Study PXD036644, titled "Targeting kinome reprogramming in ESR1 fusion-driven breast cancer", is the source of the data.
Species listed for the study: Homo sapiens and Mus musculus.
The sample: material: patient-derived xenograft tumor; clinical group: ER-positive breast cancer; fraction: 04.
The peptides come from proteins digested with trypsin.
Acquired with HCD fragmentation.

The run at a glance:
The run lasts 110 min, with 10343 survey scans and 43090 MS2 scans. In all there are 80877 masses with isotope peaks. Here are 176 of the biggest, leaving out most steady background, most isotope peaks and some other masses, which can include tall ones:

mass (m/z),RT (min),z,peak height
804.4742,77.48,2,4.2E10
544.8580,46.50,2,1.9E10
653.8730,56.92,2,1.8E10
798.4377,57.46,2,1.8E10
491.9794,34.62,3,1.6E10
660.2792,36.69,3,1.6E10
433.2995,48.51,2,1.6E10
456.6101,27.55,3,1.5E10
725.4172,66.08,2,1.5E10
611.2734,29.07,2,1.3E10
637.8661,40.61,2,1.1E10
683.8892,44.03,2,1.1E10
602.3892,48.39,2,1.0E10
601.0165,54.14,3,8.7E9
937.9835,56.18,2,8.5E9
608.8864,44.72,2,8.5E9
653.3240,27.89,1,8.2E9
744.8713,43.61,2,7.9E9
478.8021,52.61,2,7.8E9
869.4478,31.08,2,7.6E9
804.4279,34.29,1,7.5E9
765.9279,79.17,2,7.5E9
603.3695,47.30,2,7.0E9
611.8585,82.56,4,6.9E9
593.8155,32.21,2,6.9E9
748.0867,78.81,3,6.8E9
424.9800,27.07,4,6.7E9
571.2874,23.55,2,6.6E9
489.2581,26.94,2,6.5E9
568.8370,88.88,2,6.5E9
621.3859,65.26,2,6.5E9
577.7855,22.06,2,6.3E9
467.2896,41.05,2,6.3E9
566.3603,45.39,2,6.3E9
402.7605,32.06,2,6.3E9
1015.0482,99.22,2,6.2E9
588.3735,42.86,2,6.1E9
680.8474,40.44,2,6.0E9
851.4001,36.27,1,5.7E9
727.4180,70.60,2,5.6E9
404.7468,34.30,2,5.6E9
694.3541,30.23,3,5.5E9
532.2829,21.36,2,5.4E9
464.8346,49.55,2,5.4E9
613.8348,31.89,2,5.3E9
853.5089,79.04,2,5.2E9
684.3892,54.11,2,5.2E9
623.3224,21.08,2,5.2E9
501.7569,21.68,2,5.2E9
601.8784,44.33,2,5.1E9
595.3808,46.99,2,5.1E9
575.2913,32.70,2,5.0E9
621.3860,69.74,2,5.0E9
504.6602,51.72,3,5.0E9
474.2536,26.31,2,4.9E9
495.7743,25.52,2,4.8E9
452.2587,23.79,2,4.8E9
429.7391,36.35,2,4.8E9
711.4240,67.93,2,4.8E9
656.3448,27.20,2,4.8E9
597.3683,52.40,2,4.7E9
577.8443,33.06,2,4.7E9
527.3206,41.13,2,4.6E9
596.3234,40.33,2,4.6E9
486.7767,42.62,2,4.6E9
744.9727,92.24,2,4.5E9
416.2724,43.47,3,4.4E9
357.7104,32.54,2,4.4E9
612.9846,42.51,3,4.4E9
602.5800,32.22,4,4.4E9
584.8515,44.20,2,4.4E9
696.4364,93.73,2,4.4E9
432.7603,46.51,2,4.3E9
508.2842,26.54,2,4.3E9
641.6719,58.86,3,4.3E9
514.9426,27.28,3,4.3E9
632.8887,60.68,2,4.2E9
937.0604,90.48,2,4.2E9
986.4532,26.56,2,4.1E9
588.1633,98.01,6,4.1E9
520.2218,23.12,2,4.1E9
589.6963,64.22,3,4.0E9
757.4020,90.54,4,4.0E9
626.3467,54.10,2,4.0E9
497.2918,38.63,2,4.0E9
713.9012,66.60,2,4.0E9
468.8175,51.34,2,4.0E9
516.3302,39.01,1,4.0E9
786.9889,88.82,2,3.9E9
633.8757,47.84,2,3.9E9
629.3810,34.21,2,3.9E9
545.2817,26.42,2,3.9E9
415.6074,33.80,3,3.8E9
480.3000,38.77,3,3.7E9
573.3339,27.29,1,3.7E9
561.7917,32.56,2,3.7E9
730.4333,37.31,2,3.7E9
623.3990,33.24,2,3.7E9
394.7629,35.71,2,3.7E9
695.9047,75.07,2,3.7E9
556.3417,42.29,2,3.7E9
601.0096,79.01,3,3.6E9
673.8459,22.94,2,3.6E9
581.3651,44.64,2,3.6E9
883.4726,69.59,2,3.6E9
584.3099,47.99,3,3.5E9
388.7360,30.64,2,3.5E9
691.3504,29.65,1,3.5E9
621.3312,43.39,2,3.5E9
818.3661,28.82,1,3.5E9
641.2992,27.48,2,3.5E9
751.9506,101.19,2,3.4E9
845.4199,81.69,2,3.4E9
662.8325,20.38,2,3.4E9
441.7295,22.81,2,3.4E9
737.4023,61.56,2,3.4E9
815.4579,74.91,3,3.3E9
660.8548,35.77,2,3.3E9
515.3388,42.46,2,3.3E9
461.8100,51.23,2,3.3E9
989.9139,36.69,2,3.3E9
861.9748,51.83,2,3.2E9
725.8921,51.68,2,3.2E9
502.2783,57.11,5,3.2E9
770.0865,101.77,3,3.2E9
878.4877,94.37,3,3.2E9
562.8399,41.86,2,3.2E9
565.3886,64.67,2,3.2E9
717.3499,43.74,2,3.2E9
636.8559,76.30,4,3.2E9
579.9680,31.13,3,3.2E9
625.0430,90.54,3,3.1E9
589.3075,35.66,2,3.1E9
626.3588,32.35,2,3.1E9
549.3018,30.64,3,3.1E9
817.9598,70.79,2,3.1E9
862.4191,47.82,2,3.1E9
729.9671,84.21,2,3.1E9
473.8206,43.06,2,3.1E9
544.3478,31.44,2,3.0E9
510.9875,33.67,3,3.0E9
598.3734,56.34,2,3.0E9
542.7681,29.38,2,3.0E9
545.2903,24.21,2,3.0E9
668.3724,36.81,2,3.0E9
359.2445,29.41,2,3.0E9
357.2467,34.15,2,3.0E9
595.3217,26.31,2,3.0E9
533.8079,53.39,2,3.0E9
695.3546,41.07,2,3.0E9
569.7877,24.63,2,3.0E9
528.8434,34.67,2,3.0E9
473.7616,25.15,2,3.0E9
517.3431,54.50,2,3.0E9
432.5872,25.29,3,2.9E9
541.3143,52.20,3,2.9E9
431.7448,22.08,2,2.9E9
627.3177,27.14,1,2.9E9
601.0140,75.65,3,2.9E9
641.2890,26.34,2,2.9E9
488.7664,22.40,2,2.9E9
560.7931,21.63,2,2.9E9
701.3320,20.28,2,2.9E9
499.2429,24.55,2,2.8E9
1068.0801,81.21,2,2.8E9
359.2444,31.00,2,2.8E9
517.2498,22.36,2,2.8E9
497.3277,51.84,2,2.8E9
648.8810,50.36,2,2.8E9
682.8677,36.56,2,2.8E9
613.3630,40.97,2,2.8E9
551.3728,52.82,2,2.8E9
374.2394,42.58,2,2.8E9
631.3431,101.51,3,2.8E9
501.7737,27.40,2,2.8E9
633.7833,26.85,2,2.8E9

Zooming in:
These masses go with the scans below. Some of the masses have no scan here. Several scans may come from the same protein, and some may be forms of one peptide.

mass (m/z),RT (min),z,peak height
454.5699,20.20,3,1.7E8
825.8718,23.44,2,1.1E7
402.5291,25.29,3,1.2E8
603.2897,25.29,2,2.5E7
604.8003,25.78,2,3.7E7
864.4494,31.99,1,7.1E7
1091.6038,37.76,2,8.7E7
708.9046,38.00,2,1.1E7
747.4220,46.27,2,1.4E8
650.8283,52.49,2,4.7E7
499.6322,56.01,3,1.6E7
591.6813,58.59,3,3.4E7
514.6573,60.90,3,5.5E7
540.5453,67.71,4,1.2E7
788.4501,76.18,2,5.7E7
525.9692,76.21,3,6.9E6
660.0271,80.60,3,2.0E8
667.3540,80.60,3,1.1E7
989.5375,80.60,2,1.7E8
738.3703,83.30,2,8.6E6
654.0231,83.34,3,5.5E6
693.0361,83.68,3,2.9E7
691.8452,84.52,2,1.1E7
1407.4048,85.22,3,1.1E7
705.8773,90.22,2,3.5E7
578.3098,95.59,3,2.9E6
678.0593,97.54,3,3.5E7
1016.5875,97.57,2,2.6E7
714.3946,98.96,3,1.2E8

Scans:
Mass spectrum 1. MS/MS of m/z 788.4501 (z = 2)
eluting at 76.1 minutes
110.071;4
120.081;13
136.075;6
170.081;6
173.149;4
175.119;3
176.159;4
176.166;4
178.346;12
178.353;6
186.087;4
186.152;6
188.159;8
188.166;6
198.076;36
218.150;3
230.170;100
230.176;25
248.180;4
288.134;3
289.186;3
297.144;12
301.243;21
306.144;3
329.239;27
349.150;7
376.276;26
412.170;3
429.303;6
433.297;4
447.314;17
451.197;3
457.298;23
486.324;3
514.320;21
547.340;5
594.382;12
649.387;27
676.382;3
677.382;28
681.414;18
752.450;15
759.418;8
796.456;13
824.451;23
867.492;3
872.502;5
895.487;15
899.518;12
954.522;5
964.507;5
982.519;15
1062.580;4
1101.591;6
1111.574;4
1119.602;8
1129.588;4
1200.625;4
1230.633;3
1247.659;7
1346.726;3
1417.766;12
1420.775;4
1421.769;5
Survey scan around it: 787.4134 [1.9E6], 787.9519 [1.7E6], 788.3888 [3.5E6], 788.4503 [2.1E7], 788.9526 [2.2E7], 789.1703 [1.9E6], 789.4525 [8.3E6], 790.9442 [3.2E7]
Labelled peaks:
m/z 376.276: y1
m/z 447.314: y2
m/z 594.382: y3
m/z 681.414: y4
m/z 752.450: y5
m/z 899.518: y6
m/z 1062.580: y7
m/z 1119.602: y8
m/z 1247.659: y9
m/z 329.239: b1
m/z 457.298: b2
m/z 514.320: b3
m/z 677.382: b4
m/z 824.451: b5
m/z 895.487: b6
m/z 982.519: b7
m/z 1129.588: b8
m/z 1200.625: b9
m/z 1101.591: y8-H2O
m/z 1230.633: y9-NH3
m/z 964.507: b7-H2O
m/z 1111.574: b8-H2O
m/z 301.243: a1
m/z 429.303: a2
m/z 486.324: a3
m/z 649.387: a4
m/z 796.456: a5
m/z 867.492: a6
m/z 954.522: a7
m/z 186.087: int(QG)
m/z 288.134: int(FAS-H2O)
m/z 306.144: int(FAS)
m/z 349.150: int(QGY)
m/z 120.081: immonium F
m/z 136.075: immonium Y
m/z 230.170: tag ion
Best match: (+229.16)-VQGYFASFAK(+229.16) (confidence 99%)

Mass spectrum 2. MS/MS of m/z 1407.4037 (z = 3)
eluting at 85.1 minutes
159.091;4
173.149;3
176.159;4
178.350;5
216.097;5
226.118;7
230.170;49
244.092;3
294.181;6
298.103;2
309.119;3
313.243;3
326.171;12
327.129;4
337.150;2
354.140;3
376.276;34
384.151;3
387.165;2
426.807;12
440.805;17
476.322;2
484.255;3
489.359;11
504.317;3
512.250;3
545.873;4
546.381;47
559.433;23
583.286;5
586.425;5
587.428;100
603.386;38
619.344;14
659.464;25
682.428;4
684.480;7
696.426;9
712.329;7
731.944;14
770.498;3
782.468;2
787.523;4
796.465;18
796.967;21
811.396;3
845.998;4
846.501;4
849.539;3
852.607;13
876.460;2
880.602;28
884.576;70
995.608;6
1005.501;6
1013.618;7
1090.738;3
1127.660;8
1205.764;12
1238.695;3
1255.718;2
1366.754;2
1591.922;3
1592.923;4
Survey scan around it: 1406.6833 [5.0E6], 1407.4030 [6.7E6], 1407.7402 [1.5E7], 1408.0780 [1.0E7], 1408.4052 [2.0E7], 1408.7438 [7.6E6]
Labelled peaks:
m/z 376.276: y1
m/z 489.359: y2
m/z 546.381: y3
m/z 659.464: y4
m/z 787.523: y5
m/z 884.576: y6
m/z 1013.618: y7
m/z 1127.660: y8
m/z 1255.718: y9
m/z 587.428: b1
m/z 684.480: b2
m/z 880.602: b4
m/z 440.805: b4^2+
m/z 1090.738: b6
m/z 545.873: b6^2+
m/z 1205.764: b7
m/z 603.386: b7^2+
m/z 696.426: b8^2+
m/z 731.944: b9^2+
m/z 1591.922: b10
m/z 796.465: b10^2+
m/z 845.998: b11^2+
m/z 770.498: y5-NH3
m/z 995.608: y7-H2O
m/z 1238.695: y9-NH3
m/z 1366.754: y10-NH3
m/z 559.433: a1
m/z 852.607: a4
m/z 216.097: int(QS)
m/z 226.118: int(PQ)
m/z 244.092: int(DQ)
m/z 294.181: int(PPV)
m/z 326.171: int(PLD)
m/z 387.165: int(WAE)
m/z 504.317: int(PPVPL)
m/z 512.250: int(PLDW)
m/z 583.286: int(PLDWA)
m/z 619.344: int(PPVPLD)
m/z 712.329: int(PLDWAE)
m/z 159.091: immonium W
m/z 230.170: tag ion
m/z 796.967: b10^2+ iso1
m/z 846.501: b11^2+ iso1
m/z 1592.923: b10 iso1
Best match: (+229.16)-K(+229.16)PPVPLDWAEVQSQGEETNASDQQNEPQLGLK(+229.16) (confidence 99%)

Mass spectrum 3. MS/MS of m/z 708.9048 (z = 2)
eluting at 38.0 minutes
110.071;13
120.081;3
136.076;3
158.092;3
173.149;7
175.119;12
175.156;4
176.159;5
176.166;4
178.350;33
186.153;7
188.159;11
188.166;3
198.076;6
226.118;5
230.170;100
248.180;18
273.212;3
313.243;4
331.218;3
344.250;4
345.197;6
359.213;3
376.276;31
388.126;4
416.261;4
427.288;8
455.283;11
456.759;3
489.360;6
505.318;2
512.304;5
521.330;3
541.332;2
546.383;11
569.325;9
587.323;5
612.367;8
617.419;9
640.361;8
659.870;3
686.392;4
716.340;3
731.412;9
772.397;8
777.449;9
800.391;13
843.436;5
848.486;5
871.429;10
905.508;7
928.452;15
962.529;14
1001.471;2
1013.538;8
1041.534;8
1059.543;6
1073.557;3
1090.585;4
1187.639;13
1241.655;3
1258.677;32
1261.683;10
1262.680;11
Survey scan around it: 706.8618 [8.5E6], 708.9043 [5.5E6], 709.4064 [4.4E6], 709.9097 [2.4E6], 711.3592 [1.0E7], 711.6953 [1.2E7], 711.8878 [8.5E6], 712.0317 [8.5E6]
Labelled peaks:
m/z 376.276: y1
m/z 489.360: y2
m/z 546.383: y3
m/z 617.419: y4
m/z 777.449: y5
m/z 848.486: y6
m/z 905.508: y7
m/z 962.529: y8
m/z 1090.585: y9
m/z 455.283: b2
m/z 512.304: b3
m/z 569.325: b4
m/z 640.361: b5
m/z 800.391: b6
m/z 871.429: b7
m/z 928.452: b8
m/z 1041.534: b9
m/z 1073.557: y9-NH3
m/z 427.288: a2
m/z 541.332: a4
m/z 612.367: a5
m/z 772.397: a6
m/z 843.436: a7
m/z 1013.538: a9
m/z 230.170: tag ion
Best match: (+229.16)-PQGGAC(+57.02)AGLK(+229.16) (confidence 99%)

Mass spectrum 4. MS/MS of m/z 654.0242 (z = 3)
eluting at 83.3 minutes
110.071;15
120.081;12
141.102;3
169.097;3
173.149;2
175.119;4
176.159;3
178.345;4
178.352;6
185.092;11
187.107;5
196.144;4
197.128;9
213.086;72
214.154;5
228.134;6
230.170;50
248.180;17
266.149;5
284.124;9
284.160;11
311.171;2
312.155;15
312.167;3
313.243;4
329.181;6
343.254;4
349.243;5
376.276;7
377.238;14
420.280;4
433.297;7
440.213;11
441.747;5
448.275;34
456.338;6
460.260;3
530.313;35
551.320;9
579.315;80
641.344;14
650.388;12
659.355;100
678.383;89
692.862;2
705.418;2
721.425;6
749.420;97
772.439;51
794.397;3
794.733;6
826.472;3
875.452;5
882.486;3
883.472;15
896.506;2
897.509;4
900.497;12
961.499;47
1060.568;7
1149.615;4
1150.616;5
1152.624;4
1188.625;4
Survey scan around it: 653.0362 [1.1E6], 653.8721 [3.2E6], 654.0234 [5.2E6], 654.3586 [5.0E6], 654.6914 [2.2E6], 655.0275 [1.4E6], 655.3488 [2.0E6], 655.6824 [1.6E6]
Labelled peaks:
m/z 376.276: y1
m/z 433.297: y2
m/z 530.313: y3
m/z 659.355: y4
m/z 772.439: y5
m/z 900.497: y6
m/z 377.238: b1
m/z 448.275: b2
m/z 579.315: b3
m/z 678.383: b4
m/z 749.420: b5
m/z 961.499: b7
m/z 1060.568: b8
m/z 1188.625: b9
m/z 641.344: y4-H2O
m/z 882.486: y6-H2O
m/z 883.472: y6-NH3
m/z 441.747: y6-H2O^2+
m/z 349.243: a1
m/z 420.280: a2
m/z 551.320: a3
m/z 650.388: a4
m/z 721.425: a5
m/z 141.102: int(AP-CO)
m/z 169.097: int(AP)
m/z 185.092: int(PD-CO)
m/z 213.086: int(PD)
m/z 228.134: int(VQ)
m/z 284.124: int(APD)
m/z 312.155: int(PDV)
m/z 440.213: int(PDVQ)
m/z 120.081: immonium F
m/z 230.170: tag ion
Best match: (+229.16)-FAMVAPDVQIED(-18.01)GK(+229.16) (confidence 90%)

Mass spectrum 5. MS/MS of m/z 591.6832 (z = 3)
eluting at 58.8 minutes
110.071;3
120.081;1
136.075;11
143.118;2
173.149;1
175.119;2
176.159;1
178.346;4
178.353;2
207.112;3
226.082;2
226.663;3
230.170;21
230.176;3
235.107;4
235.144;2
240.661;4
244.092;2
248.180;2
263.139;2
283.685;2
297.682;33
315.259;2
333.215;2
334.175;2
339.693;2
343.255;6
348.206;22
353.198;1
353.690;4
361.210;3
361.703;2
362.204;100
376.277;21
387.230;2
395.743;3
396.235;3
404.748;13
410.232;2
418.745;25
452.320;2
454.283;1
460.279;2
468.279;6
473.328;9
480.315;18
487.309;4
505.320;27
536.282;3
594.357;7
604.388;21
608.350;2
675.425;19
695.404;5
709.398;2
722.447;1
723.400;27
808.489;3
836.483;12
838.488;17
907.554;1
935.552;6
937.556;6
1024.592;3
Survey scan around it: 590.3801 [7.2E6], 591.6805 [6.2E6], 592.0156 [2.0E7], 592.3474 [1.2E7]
Labelled peaks:
m/z 376.277: y1
m/z 505.320: y2
m/z 604.388: y3
m/z 675.425: y4
m/z 838.488: y5
m/z 937.556: y6
m/z 343.255: b1
m/z 480.315: b2
m/z 240.661: b2^2+
m/z 594.357: b3
m/z 297.682: b3^2+
m/z 723.400: b4
m/z 362.204: b4^2+
m/z 836.483: b5
m/z 418.745: b5^2+
m/z 935.552: b6
m/z 468.279: b6^2+
m/z 487.309: y2-H2O
m/z 460.279: y6-H2O^2+
m/z 353.198: b4-H2O^2+
m/z 353.690: b4-NH3^2+
m/z 410.232: b5-NH3^2+
m/z 315.259: a1
m/z 452.320: a2
m/z 695.404: a4
m/z 808.489: a5
m/z 907.554: a6
m/z 207.112: int(YA-CO)
m/z 226.082: int(NE-H2O)
m/z 235.107: int(YA)
m/z 235.144: int(VY-CO)
m/z 244.092: int(NE)
m/z 263.139: int(VY)
m/z 334.175: int(VYA)
m/z 110.071: immonium H
m/z 136.075: immonium Y
m/z 230.170: tag ion
Best match: (+229.16)-LHNEIVYAVEK(+229.16) (confidence 99%)

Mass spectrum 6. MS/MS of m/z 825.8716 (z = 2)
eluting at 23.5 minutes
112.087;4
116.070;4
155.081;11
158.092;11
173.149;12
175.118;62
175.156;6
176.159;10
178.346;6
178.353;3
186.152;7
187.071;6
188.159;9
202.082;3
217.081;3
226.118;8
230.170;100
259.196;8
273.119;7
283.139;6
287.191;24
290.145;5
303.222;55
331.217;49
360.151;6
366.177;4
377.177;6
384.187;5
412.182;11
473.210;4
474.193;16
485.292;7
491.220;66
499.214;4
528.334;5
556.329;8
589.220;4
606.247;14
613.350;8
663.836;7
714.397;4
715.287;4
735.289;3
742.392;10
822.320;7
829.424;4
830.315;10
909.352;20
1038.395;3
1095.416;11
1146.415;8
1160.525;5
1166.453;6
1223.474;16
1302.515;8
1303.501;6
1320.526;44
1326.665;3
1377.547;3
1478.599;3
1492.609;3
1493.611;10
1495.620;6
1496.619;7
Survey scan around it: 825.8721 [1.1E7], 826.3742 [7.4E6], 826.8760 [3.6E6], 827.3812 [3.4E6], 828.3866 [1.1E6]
Labelled peaks:
m/z 175.118: y1
m/z 290.145: y2
m/z 377.177: y3
m/z 491.220: y4
m/z 606.247: y5
m/z 735.289: y6
m/z 822.320: y7
m/z 909.352: y8
m/z 1038.395: y9
m/z 1095.416: y10
m/z 1166.453: y11
m/z 1223.474: y12
m/z 1320.526: y13
m/z 331.217: b1
m/z 485.292: b3
m/z 556.329: b4
m/z 613.350: b5
m/z 742.392: b6
m/z 829.424: b7
m/z 1160.525: b10
m/z 158.092: y1-NH3
m/z 273.119: y2-NH3
m/z 360.151: y3-NH3
m/z 473.210: y4-H2O
m/z 474.193: y4-NH3
m/z 589.220: y5-NH3
m/z 1302.515: y13-H2O
m/z 1303.501: y13-NH3
m/z 303.222: a1
m/z 528.334: a4
m/z 714.397: a6
m/z 155.081: int(PG)
m/z 187.071: int(GE)
m/z 202.082: int(NS)
m/z 217.081: int(ES)
m/z 226.118: int(PGA)
m/z 283.139: int(PGAG)
m/z 412.182: int(PGAGE)
m/z 499.214: int(PGAGES)
m/z 112.087: immonium R-NH3
m/z 230.170: tag ion
Best match: (+229.16)-TPGAGESSEDNSDR (confidence 99%)

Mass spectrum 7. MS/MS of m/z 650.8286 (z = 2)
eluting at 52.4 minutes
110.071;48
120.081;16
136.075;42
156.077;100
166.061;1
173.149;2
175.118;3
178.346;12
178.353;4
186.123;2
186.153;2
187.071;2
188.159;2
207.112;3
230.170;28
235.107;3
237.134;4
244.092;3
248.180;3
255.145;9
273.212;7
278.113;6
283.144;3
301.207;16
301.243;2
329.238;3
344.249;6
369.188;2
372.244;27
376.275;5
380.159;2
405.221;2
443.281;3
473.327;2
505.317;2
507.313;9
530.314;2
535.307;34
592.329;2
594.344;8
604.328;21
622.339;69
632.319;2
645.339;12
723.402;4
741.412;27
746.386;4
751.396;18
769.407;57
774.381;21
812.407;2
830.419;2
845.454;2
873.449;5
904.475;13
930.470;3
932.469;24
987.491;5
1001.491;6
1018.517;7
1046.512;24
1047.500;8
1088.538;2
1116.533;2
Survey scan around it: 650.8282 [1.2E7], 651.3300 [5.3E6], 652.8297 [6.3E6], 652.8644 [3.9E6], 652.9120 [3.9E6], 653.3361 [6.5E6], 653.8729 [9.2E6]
Labelled peaks:
m/z 156.077: y1
m/z 255.145: y2
m/z 369.188: y3
m/z 301.207: b1
m/z 372.244: b2
m/z 535.307: b3
m/z 622.339: b4
m/z 769.407: b5
m/z 932.469: b6
m/z 1046.512: b7
m/z 237.134: y2-H2O
m/z 604.328: b4-H2O
m/z 751.396: b5-H2O
m/z 273.212: a1
m/z 344.249: a2
m/z 507.313: a3
m/z 594.344: a4
m/z 741.412: a5
m/z 904.475: a6
m/z 1018.517: a7
m/z 207.112: int(AY-CO)
m/z 235.107: int(AY)
m/z 278.113: int(YN)
m/z 110.071: immonium H
m/z 120.081: immonium F
m/z 136.075: immonium Y
m/z 230.170: tag ion
Best match: (+229.16)-AAYSFYNVH (confidence 99%)

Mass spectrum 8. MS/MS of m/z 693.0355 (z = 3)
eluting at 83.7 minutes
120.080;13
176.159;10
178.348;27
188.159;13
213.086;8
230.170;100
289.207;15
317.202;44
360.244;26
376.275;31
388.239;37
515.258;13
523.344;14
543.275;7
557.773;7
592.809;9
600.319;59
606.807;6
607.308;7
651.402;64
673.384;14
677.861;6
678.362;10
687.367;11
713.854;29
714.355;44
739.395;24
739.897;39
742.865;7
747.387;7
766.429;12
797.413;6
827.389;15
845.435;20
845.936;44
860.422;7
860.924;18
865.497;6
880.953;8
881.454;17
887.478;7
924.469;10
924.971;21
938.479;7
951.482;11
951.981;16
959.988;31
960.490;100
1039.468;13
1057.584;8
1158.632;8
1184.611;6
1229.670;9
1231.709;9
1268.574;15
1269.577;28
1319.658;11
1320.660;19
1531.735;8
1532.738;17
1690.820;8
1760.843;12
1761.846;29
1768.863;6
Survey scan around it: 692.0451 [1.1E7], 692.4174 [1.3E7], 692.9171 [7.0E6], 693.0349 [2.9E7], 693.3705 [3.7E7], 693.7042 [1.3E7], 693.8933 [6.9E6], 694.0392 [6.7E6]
Labelled peaks:
m/z 376.275: y1
m/z 523.344: y2
m/z 651.402: y4
m/z 887.478: y6
m/z 1057.584: y8
m/z 1158.632: y9
m/z 1229.670: y10
m/z 739.395: y12^2+
m/z 845.435: y14^2+
m/z 880.953: y15^2+
m/z 317.202: b1
m/z 388.239: b2
m/z 600.319: b4
m/z 747.387: b5
m/z 289.207: a1
m/z 360.244: a2
m/z 687.367: precursor-NH3^3+
m/z 120.080: immonium F
m/z 230.170: tag ion
m/z 739.897: y12^2+ iso1
m/z 881.454: y15^2+ iso1
Best match: (+229.16)-SAPDFTATAVVDGAFK(+229.16) and a sodium ion in place of a proton (+21.982 Da), position not fixed by the fragments (confidence 90%)

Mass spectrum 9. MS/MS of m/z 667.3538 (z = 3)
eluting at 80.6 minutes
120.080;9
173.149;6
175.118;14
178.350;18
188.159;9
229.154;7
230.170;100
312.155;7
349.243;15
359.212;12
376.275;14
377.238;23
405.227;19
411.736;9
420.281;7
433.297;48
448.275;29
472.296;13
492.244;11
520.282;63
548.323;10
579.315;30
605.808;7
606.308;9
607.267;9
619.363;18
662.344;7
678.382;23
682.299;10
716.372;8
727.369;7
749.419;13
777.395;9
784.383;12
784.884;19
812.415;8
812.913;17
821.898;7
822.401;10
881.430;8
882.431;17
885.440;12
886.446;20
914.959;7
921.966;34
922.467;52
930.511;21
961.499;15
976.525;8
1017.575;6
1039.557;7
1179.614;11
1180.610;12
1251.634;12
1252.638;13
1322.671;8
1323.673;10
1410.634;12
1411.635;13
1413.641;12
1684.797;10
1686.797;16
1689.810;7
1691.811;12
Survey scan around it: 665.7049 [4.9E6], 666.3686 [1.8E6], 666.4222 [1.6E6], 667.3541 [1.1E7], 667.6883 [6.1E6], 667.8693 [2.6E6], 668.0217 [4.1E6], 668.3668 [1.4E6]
Labelled peaks: no assignments
Best match: not identified

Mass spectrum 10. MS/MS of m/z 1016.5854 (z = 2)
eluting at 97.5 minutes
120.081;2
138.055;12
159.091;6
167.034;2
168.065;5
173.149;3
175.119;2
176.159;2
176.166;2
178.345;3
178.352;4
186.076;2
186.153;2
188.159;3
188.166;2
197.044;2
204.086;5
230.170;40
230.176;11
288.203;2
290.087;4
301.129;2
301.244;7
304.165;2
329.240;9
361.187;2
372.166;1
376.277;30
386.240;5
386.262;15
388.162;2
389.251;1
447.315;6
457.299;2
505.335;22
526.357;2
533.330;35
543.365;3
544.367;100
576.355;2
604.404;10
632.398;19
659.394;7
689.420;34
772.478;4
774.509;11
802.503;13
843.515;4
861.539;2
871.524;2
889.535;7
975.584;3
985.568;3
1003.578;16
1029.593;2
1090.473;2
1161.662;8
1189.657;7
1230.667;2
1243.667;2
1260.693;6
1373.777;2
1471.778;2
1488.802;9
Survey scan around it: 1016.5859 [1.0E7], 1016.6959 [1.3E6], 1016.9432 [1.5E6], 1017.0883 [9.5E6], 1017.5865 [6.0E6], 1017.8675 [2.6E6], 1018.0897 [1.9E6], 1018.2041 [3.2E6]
Labelled peaks:
m/z 376.277: y1
m/z 447.315: y2
m/z 544.367: y3
m/z 659.394: y4
m/z 772.478: y5
m/z 843.515: y6
m/z 1029.593: y7
m/z 1230.667: y9
m/z 329.240: b1
m/z 386.262: b2
m/z 533.330: b3
m/z 632.398: b4
m/z 689.420: b5
m/z 802.503: b6
m/z 889.535: b7
m/z 1003.578: b8
m/z 1189.657: b9
m/z 1260.693: b10
m/z 1373.777: b11
m/z 1488.802: b12
m/z 526.357: y3-H2O
m/z 871.524: b7-H2O
m/z 985.568: b8-H2O
m/z 1243.667: b10-NH3
m/z 1471.778: b12-NH3
m/z 301.244: a1
m/z 505.335: a3
m/z 604.404: a4
m/z 774.509: a6
m/z 861.539: a7
m/z 975.584: a8
m/z 1161.662: a9
m/z 301.129: int(NW)
m/z 304.165: int(GFV)
m/z 361.187: int(GFVG)
m/z 372.166: int(NWA)
m/z 388.162: int(SNW)
m/z 120.081: immonium F
m/z 159.091: immonium W
m/z 230.170: tag ion
Best match: (+229.16)-VGFVGISNWALDPAK(+229.16) (confidence 99%)

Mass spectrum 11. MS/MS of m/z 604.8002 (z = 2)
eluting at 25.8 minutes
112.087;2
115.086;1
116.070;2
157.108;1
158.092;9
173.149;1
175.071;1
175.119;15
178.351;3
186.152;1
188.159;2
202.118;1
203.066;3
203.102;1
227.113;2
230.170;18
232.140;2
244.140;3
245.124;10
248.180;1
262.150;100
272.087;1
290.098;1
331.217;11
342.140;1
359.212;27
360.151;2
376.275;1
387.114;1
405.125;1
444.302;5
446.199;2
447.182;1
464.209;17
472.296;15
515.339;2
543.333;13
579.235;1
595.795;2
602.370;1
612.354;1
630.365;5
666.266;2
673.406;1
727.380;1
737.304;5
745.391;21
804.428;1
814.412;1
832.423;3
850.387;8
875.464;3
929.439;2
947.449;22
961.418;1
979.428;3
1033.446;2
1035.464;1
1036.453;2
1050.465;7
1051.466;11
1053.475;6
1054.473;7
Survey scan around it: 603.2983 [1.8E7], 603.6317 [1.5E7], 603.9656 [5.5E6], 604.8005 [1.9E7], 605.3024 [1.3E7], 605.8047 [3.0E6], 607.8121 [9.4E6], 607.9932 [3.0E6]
Labelled peaks:
m/z 175.119: y1
m/z 262.150: y2
m/z 464.209: y4
m/z 579.235: y5
m/z 666.266: y6
m/z 737.304: y7
m/z 850.387: y8
m/z 359.212: b1
m/z 472.296: b2
m/z 543.333: b3
m/z 630.365: b4
m/z 745.391: b5
m/z 832.423: b6
m/z 947.449: b7
m/z 157.108: y1-H2O
m/z 158.092: y1-NH3
m/z 244.140: y2-H2O
m/z 245.124: y2-NH3
m/z 360.151: y3-NH3
m/z 446.199: y4-H2O
m/z 447.182: y4-NH3
m/z 612.354: b4-H2O
m/z 727.380: b5-H2O
m/z 814.412: b6-H2O
m/z 929.439: b7-H2O
m/z 331.217: a1
m/z 444.302: a2
m/z 515.339: a3
m/z 602.370: a4
m/z 804.428: a6
m/z 595.795: precursor-H2O^2+
m/z 175.071: int(SD-CO)
m/z 203.066: int(SD)
m/z 272.087: int(SDS-H2O)
m/z 290.098: int(SDS)
m/z 405.125: int(SDSD)
m/z 112.087: immonium R-NH3
m/z 230.170: tag ion
Best match: (+229.16)-EIASDSDSR (confidence 99%)

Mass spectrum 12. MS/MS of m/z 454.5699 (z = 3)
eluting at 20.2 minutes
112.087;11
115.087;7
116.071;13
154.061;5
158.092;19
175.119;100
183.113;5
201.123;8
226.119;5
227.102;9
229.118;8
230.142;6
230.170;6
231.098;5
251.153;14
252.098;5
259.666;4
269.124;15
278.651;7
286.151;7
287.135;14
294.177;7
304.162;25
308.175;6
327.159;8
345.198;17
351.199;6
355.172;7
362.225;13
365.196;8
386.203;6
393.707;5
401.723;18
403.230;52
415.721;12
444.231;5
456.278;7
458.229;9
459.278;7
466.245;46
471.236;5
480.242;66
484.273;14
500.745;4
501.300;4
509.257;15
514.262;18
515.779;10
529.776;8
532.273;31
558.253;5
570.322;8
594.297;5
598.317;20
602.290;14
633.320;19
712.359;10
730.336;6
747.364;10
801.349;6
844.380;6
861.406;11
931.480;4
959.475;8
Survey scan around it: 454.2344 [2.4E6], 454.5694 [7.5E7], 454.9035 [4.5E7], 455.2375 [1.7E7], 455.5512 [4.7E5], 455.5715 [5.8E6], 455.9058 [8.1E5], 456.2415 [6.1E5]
Labelled peaks:
m/z 175.119: y1
m/z 304.162: y2
m/z 403.230: y3
m/z 532.273: y4
m/z 633.320: y5
m/z 747.364: y6
m/z 861.406: y7
m/z 509.257: y8^2+
m/z 345.198: b1
m/z 501.300: b2
m/z 251.153: b2^2+
m/z 308.175: b3^2+
m/z 365.196: b4^2+
m/z 415.721: b5^2+
m/z 959.475: b6
m/z 480.242: b6^2+
m/z 529.776: b7^2+
m/z 594.297: b8^2+
m/z 158.092: y1-NH3
m/z 286.151: y2-H2O
m/z 287.135: y2-NH3
m/z 386.203: y3-NH3
m/z 514.262: y4-H2O
m/z 730.336: y6-NH3
m/z 844.380: y7-NH3
m/z 500.745: y8-NH3^2+
m/z 484.273: b2-NH3
m/z 598.317: b3-NH3
m/z 712.359: b4-NH3
m/z 471.236: b6-H2O^2+
m/z 931.480: a6
m/z 201.123: int(EV-CO)
m/z 229.118: int(EV)
m/z 231.098: int(TE)
m/z 112.087: immonium R-NH3
m/z 230.170: tag ion
Best match: (+229.16)-DRNNTEVER (confidence 99%)

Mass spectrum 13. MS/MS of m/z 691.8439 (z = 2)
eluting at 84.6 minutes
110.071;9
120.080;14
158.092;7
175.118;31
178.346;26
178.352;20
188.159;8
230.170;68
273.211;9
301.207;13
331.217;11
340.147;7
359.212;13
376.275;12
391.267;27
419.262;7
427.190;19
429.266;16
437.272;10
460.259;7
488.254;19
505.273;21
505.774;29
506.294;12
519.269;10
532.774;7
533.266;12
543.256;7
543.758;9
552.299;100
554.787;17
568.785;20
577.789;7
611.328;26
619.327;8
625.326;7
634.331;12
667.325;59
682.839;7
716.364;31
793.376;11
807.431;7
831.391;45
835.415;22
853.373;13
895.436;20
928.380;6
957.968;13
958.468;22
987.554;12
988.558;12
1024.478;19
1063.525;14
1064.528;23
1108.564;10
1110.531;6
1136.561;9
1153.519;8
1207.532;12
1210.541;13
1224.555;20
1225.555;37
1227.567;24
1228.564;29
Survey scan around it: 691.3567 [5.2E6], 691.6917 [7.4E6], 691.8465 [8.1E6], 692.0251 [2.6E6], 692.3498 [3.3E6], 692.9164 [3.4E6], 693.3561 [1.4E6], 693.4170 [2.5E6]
Labelled peaks:
m/z 340.147: y3
m/z 552.299: y5
m/z 667.325: y6
m/z 895.436: y8
m/z 1024.478: y9
m/z 359.212: b1
m/z 488.254: b2
m/z 716.364: b4
m/z 831.391: b5
m/z 331.217: a1
m/z 460.259: a2
m/z 682.839: precursor-H2O^2+
m/z 230.170: tag ion
Best match: (+229.16)-EELDDVIALD, carrying a sodium ion in place of a proton (+21.982 Da) at an undetermined site (confidence 90%)

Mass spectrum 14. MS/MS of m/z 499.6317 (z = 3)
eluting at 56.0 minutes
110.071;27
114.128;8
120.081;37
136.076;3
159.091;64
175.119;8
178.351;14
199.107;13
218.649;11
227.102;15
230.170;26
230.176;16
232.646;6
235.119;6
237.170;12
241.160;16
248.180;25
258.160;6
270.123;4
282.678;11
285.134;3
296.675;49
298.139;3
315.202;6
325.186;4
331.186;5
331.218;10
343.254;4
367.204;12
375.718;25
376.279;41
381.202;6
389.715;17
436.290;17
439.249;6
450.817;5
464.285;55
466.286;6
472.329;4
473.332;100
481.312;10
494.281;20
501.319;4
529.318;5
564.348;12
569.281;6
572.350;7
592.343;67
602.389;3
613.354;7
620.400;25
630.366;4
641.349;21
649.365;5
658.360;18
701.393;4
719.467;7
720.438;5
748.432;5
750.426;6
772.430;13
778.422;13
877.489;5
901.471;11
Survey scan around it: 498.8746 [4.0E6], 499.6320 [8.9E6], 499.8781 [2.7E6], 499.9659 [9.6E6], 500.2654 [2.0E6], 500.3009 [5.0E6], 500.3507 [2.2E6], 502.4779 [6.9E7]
Labelled peaks:
m/z 376.279: y1
m/z 473.332: y2
m/z 237.170: y2^2+
m/z 620.400: y3
m/z 719.467: y4
m/z 464.285: b2
m/z 232.646: b2^2+
m/z 592.343: b3
m/z 296.675: b3^2+
m/z 778.422: b4
m/z 389.715: b4^2+
m/z 877.489: b5
m/z 439.249: b5^2+
m/z 602.389: y3-H2O
m/z 381.202: b4-NH3^2+
m/z 436.290: a2
m/z 564.348: a3
m/z 750.426: a4
m/z 110.071: immonium H
m/z 120.081: immonium F
m/z 159.091: immonium W
m/z 230.170: tag ion
Best match: (+229.16)-PHQWVFPK(+229.16) (confidence 98%)

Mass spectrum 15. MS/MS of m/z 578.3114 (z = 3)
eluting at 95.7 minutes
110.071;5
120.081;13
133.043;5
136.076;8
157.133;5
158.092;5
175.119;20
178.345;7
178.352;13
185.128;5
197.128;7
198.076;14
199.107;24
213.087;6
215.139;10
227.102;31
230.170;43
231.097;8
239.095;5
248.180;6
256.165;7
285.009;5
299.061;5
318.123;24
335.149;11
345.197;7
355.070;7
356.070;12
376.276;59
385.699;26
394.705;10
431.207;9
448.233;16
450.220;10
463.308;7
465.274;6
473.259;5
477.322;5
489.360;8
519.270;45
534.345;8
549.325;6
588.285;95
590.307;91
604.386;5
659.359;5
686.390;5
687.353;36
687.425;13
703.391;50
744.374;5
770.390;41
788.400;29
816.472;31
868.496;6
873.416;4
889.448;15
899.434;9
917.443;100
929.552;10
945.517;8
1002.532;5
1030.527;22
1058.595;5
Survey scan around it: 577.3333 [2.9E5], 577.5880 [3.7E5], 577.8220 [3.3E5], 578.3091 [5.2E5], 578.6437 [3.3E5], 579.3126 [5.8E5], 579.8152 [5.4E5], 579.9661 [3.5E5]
Labelled peaks:
m/z 175.119: y1
m/z 335.149: y2
m/z 448.233: y3
m/z 519.270: y4
m/z 590.307: y5
m/z 703.391: y6
m/z 816.472: y7
m/z 945.517: y8
m/z 473.259: b3
m/z 588.285: b4
m/z 687.353: b5
m/z 788.400: b6
m/z 917.443: b7
m/z 1030.527: b8
m/z 158.092: y1-NH3
m/z 318.123: y2-NH3
m/z 431.207: y3-NH3
m/z 770.390: b6-H2O
m/z 899.434: b7-H2O
m/z 659.359: a5
m/z 889.448: a7
m/z 1002.532: a8
m/z 157.133: int(LA-CO)
m/z 185.128: int(LA)
m/z 213.087: int(TE-H2O)
m/z 231.097: int(TE)
m/z 256.165: int(LAA)
m/z 133.043: immonium C(cam)
m/z 230.170: tag ion
Best match: (+229.16)-EGGDVTELLAALC(+57.02)R (confidence 90%)

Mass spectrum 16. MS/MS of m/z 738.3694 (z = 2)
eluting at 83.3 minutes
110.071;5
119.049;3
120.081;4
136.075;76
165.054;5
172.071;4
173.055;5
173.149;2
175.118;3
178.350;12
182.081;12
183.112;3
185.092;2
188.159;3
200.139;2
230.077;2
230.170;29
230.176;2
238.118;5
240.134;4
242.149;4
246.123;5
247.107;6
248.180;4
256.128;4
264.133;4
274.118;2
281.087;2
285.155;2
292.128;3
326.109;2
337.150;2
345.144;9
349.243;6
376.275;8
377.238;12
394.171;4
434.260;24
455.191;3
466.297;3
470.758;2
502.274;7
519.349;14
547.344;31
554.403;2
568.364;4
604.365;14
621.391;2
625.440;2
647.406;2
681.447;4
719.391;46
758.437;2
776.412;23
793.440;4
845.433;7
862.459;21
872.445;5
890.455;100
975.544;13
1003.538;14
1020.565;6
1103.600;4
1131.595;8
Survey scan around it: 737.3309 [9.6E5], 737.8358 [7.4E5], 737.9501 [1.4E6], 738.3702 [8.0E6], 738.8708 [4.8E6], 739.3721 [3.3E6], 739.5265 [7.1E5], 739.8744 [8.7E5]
Labelled peaks:
m/z 182.081: y1
m/z 345.144: y2
m/z 377.238: b1
m/z 434.260: b2
m/z 547.344: b3
m/z 604.365: b4
m/z 719.391: b5
m/z 776.412: b6
m/z 890.455: b7
m/z 1003.538: b8
m/z 1131.595: b9
m/z 455.191: y3-H2O
m/z 872.445: b7-H2O
m/z 349.243: a1
m/z 519.349: a3
m/z 862.459: a7
m/z 975.544: a8
m/z 1103.600: a9
m/z 172.071: int(GN)
m/z 173.055: int(GD)
m/z 230.077: int(GDG)
m/z 242.149: int(LQ)
m/z 264.133: int(QY-CO)
m/z 285.155: int(GNL)
m/z 292.128: int(QY)
m/z 120.081: immonium F
m/z 136.075: immonium Y
m/z 230.170: tag ion
Best match: (+229.16)-FGIGDGNLQYY (confidence 99%)

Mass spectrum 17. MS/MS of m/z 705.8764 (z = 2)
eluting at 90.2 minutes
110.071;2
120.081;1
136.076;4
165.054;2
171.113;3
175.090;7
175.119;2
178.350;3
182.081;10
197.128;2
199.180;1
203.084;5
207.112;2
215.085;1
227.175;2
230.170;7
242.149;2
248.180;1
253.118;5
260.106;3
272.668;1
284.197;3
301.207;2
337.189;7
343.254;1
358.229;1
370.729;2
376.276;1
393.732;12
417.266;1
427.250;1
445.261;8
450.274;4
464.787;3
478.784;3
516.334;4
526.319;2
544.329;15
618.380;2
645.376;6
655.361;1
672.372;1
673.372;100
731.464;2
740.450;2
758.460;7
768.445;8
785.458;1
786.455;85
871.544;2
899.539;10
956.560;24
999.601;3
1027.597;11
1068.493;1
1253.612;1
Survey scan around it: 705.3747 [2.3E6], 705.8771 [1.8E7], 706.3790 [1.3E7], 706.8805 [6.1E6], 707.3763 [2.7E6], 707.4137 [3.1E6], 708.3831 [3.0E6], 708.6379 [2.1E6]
Labelled peaks:
m/z 175.119: y1
m/z 1068.493: y9
m/z 343.254: b1
m/z 618.380: b4
m/z 731.464: b5
m/z 120.081: immonium F
m/z 230.170: tag ion
Best match: (+229.16)-LAGFLMQMDR (confidence 60%); or something unlisted (confidence 40%)

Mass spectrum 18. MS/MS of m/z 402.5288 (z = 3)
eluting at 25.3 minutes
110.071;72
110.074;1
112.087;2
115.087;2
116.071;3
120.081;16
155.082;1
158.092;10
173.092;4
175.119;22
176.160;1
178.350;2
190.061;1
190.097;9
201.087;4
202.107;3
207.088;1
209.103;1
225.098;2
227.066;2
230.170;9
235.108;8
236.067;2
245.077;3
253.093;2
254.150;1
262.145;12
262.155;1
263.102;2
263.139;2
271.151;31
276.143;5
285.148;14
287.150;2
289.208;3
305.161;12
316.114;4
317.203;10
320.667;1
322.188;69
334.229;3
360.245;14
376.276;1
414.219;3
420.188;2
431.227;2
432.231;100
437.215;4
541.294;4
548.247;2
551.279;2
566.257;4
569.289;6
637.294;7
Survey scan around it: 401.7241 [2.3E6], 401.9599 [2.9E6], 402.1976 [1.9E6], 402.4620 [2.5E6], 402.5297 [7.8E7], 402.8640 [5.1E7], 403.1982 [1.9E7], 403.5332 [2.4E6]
Labelled peaks:
m/z 175.119: y1
m/z 322.188: y2
m/z 437.215: y3
m/z 566.257: y4
m/z 637.294: y5
m/z 317.203: b1
m/z 432.231: b2
m/z 569.289: b3
m/z 285.148: b3^2+
m/z 320.667: b4^2+
m/z 158.092: y1-NH3
m/z 305.161: y2-NH3
m/z 420.188: y3-NH3
m/z 548.247: y4-H2O
m/z 414.219: b2-H2O
m/z 551.279: b3-H2O
m/z 276.143: b3-H2O^2+
m/z 289.208: a1
m/z 541.294: a3
m/z 173.092: int(AE-CO)
m/z 201.087: int(AE)
m/z 209.103: int(HA)
m/z 225.098: int(DH-CO)
m/z 227.066: int(ED-H2O)
m/z 235.108: int(DF-CO)
m/z 245.077: int(ED)
m/z 253.093: int(DH)
m/z 263.102: int(DF)
m/z 316.114: int(AED)
m/z 110.071: immonium H
m/z 112.087: immonium R-NH3
m/z 120.081: immonium F
m/z 230.170: tag ion
Best match: (+229.16)-SDHAEDFR (confidence 99%)

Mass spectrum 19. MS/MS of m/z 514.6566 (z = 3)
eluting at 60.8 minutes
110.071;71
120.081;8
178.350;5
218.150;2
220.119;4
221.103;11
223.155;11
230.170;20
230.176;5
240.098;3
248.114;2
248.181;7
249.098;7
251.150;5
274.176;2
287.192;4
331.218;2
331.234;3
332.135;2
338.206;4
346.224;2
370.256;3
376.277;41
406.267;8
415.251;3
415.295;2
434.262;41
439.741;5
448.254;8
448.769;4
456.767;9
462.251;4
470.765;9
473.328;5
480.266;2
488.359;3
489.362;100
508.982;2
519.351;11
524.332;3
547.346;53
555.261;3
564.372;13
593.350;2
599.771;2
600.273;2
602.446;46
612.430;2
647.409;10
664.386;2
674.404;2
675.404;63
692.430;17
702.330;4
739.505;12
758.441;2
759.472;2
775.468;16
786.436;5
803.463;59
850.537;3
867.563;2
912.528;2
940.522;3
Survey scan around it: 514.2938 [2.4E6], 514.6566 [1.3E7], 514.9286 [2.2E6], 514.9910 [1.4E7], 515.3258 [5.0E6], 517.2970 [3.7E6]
Labelled peaks:
m/z 376.277: y1
m/z 489.362: y2
m/z 602.446: y3
m/z 739.505: y4
m/z 370.256: y4^2+
m/z 867.563: y5
m/z 287.192: b1
m/z 434.262: b2
m/z 547.346: b3
m/z 675.404: b4
m/z 803.463: b5
m/z 940.522: b6
m/z 470.765: b6^2+
m/z 850.537: y5-NH3
m/z 786.436: b5-NH3
m/z 462.251: b6-NH3^2+
m/z 406.267: a2
m/z 519.351: a3
m/z 647.409: a4
m/z 775.468: a5
m/z 912.528: a6
m/z 508.982: precursor-NH3^3+
m/z 223.155: int(HI-CO)
m/z 251.150: int(HI)
m/z 110.071: immonium H
m/z 120.081: immonium F
m/z 230.170: tag ion
Best match: (+229.16)-GFLQQHILK(+229.16) (confidence 99%)

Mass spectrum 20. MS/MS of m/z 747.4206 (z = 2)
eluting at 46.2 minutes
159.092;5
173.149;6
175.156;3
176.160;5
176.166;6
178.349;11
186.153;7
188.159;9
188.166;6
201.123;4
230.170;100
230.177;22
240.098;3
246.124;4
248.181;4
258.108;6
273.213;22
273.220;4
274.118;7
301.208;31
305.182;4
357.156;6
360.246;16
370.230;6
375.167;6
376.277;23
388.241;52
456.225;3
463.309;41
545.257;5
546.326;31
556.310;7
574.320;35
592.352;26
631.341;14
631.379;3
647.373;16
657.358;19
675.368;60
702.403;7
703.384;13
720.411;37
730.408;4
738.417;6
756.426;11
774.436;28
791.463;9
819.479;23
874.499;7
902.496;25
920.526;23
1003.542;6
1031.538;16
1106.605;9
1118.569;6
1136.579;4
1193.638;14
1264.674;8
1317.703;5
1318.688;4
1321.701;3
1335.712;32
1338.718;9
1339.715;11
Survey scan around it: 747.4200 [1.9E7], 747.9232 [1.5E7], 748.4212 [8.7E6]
Labelled peaks:
m/z 376.277: y1
m/z 463.309: y2
m/z 592.352: y3
m/z 720.411: y4
m/z 819.479: y5
m/z 920.526: y6
m/z 1106.605: y7
m/z 1193.638: y8
m/z 301.208: b1
m/z 388.241: b2
m/z 574.320: b3
m/z 675.368: b4
m/z 774.436: b5
m/z 902.496: b6
m/z 1031.538: b7
m/z 1118.569: b8
m/z 702.403: y4-H2O
m/z 703.384: y4-NH3
m/z 370.230: b2-H2O
m/z 556.310: b3-H2O
m/z 657.358: b4-H2O
m/z 756.426: b5-H2O
m/z 273.213: a1
m/z 360.246: a2
m/z 546.326: a3
m/z 647.373: a4
m/z 874.499: a6
m/z 1003.542: a7
m/z 738.417: precursor-H2O^2+
m/z 201.123: int(TV)
m/z 240.098: int(QE-H2O)
m/z 246.124: int(SW-CO)
m/z 258.108: int(QE)
m/z 274.118: int(SW)
m/z 357.156: int(SWT-H2O)
m/z 375.167: int(SWT)
m/z 159.092: immonium W
m/z 230.170: tag ion
Best match: (+229.16)-ASWTVQESK(+229.16) (confidence 99%)

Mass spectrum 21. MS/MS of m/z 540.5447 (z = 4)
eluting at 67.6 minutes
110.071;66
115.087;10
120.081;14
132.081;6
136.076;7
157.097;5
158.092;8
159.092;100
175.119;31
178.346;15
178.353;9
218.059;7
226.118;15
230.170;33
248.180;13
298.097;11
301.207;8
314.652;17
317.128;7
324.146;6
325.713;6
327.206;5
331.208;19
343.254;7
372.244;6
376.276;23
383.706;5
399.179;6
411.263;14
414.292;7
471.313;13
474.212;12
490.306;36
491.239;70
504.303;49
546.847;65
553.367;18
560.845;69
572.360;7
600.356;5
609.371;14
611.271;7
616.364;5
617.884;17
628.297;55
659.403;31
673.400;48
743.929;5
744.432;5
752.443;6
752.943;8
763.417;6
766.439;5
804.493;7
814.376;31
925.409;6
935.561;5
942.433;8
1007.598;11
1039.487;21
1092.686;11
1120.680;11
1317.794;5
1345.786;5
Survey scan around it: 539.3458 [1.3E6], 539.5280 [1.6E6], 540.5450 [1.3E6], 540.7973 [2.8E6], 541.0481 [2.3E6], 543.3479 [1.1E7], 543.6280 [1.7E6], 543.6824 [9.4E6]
Labelled peaks:
m/z 175.119: y1
m/z 331.208: y3
m/z 491.239: y4
m/z 628.297: y5
m/z 314.652: y5^2+
m/z 814.376: y6
m/z 942.433: y7
m/z 1039.487: y8
m/z 301.207: b1
m/z 414.292: b2
m/z 411.263: b6^2+
m/z 1007.598: b7
m/z 504.303: b7^2+
m/z 1120.680: b8
m/z 560.845: b8^2+
m/z 609.371: b9^2+
m/z 1345.786: b10
m/z 673.400: b10^2+
m/z 766.439: b11^2+
m/z 158.092: y1-NH3
m/z 474.212: y4-NH3
m/z 611.271: y5-NH3
m/z 399.179: y6-NH3^2+
m/z 925.409: y7-NH3
m/z 553.367: b3-NH3
m/z 325.713: b4-NH3^2+
m/z 804.493: b6-NH3
m/z 1092.686: a8
m/z 1317.794: a10
m/z 157.097: int(GV)
m/z 218.059: int(C(+57.02)G)
m/z 226.118: int(PQ)
m/z 298.097: int(HC(+57.02))
m/z 317.128: int(C(+57.02)GV)
m/z 324.146: int(WH)
m/z 110.071: immonium H
m/z 159.092: immonium W
m/z 230.170: tag ion
Best match: (+229.16)-ALRPPGWLPQWHC(+57.02)GVR (confidence 99%)

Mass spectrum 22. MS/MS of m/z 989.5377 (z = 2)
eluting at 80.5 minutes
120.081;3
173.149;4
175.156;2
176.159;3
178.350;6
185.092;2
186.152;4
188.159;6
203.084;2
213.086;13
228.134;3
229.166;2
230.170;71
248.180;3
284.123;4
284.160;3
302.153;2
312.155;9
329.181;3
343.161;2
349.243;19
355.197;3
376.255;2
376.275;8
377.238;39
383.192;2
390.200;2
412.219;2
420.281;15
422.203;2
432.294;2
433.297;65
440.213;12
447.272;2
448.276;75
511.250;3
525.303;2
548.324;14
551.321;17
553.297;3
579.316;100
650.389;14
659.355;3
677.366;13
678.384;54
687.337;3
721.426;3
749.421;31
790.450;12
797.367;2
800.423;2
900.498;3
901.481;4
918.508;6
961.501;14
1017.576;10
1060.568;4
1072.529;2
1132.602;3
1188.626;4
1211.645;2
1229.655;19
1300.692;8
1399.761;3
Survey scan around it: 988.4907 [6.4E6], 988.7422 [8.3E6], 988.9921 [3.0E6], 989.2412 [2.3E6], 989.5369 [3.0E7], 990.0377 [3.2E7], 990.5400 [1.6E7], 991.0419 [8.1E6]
Compared with scan 4, the neutral mass is about 18.01 Da heavier. Recurring here: scan 4's b3, b4, b5, b7, b8, b9, y1 and y2. Moved by the same mass: that scan's y3 to 548.324, y4 to 677.366, y5 to 790.450, y6 to 918.508.
Labelled peaks:
m/z 376.275: y1
m/z 433.297: y2
m/z 548.324: y3
m/z 677.366: y4
m/z 790.450: y5
m/z 918.508: y6
m/z 1017.576: y7
m/z 1132.602: y8
m/z 1229.655: y9
m/z 1300.692: y10
m/z 1399.761: y11
m/z 377.238: b1
m/z 448.276: b2
m/z 579.316: b3
m/z 678.384: b4
m/z 749.421: b5
m/z 961.501: b7
m/z 1060.568: b8
m/z 1188.626: b9
m/z 659.355: y4-H2O
m/z 900.498: y6-H2O
m/z 901.481: y6-NH3
m/z 1211.645: y9-H2O
m/z 349.243: a1
m/z 420.281: a2
m/z 551.321: a3
m/z 650.389: a4
m/z 721.426: a5
m/z 185.092: int(PD-CO)
m/z 203.084: int(AM)
m/z 213.086: int(PD)
m/z 228.134: int(VQ)
m/z 284.123: int(APD)
m/z 302.153: int(AMV)
m/z 312.155: int(PDV)
m/z 343.161: int(DVQ)
m/z 383.192: int(VAPD)
m/z 440.213: int(PDVQ)
m/z 553.297: int(PDVQI)
m/z 120.081: immonium F
m/z 230.170: tag ion
Best match: (+229.16)-FAMVAPDVQIEDGK(+229.16) (confidence 99%)

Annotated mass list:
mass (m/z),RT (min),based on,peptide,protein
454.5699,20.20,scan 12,(+229.16)-DRNNTEVER,RNF213
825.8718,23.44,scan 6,(+229.16)-TPGAGESSEDNSDR,SNX29
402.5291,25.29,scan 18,(+229.16)-SDHAEDFR,Prdx2
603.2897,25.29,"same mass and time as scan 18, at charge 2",(+229.16)-SDHAEDFR,Prdx2
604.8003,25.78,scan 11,(+229.16)-EIASDSDSR,SNX29
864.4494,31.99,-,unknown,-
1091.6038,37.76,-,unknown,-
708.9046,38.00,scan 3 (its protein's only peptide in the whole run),(+229.16)-PQGGAC(+57.02)AGLK(+229.16),COA5 (rests on one peptide)
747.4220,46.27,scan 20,(+229.16)-ASWTVQESK(+229.16),RNF213
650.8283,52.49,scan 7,(+229.16)-AAYSFYNVH,NMT1
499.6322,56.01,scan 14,(+229.16)-PHQWVFPK(+229.16),RNF213
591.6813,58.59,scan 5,(+229.16)-LHNEIVYAVEK(+229.16),RNF213
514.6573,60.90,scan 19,(+229.16)-GFLQQHILK(+229.16),RNF213
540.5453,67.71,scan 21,(+229.16)-ALRPPGWLPQWHC(+57.02)GVR,NMT1
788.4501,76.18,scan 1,(+229.16)-VQGYFASFAK(+229.16),RNF213
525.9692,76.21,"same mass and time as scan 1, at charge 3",(+229.16)-VQGYFASFAK(+229.16),RNF213
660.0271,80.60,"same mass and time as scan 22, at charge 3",(+229.16)-FAMVAPDVQIEDGK(+229.16),UBA2
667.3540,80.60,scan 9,unknown,-
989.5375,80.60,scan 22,(+229.16)-FAMVAPDVQIEDGK(+229.16),UBA2
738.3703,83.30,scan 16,(+229.16)-FGIGDGNLQYY,NMT1 (or a close relative)
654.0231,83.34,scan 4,(+229.16)-FAMVAPDVQIED(-18.01)GK(+229.16),UBA2
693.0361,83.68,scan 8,(+229.16)-SAPDFTATAVVDGAFK(+229.16) with a sodium ion in place of a proton (+21.982 Da); the site is not settled,Prdx2
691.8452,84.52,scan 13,(+229.16)-EELDDVIALD with a sodium ion in place of a proton (+21.982 Da) (unlocalised),UBA2
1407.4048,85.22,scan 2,(+229.16)-K(+229.16)PPVPLDWAEVQSQGEETNASDQQNEPQLGLK(+229.16),UBA2
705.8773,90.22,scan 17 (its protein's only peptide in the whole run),(+229.16)-LAGFLMQMDR (uncertain),"RTL6, if the peptide is right (rests on one peptide)"
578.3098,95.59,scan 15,(+229.16)-EGGDVTELLAALC(+57.02)R,RNF213
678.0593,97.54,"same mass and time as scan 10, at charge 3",(+229.16)-VGFVGISNWALDPAK(+229.16),RNF213
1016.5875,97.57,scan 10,(+229.16)-VGFVGISNWALDPAK(+229.16),RNF213
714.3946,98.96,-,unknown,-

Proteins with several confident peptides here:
- Scans 1, 5, 10, 12, 14, 15, 19 and 20: 8 peptides of E3 ubiquitin-protein ligase RNF213 (RNF213, Q63HN8, Homo sapiens). These scans cover residues 81-89, 1600-1608, 1665-1678, 2879-2893, 2928-2937, 4301-4308, 4614-4622 and 4890-4900 of its 5207 residues.
- Scans 2, 4, 13 and 22: 3 peptides of SUMO-activating enzyme subunit 2 (UBA2, Q9UBT2, Homo sapiens). These scans cover residues 277-308, 473-486 and 631-640 of its 640 residues.
- Scans 6 and 11: 2 peptides of Sorting nexin-29 (SNX29, Q8TEQ0, Homo sapiens). These scans cover residues 33-41 and 285-298 of its 813 residues.
- Scans 7, 16 and 21: 3 peptides of Glycylpeptide N-tetradecanoyltransferase 1 (NMT1, P30419, Homo sapiens). These scans cover residues 200-215, 418-426 and 467-477 of its 496 residues. 1 of the peptides could also come from a close relative.
- Scans 8 and 18: 2 peptides of Peroxiredoxin-2 (Prdx2, Q61171, Mus musculus). These scans cover residues 11-26 and 59-66 of its 198 residues.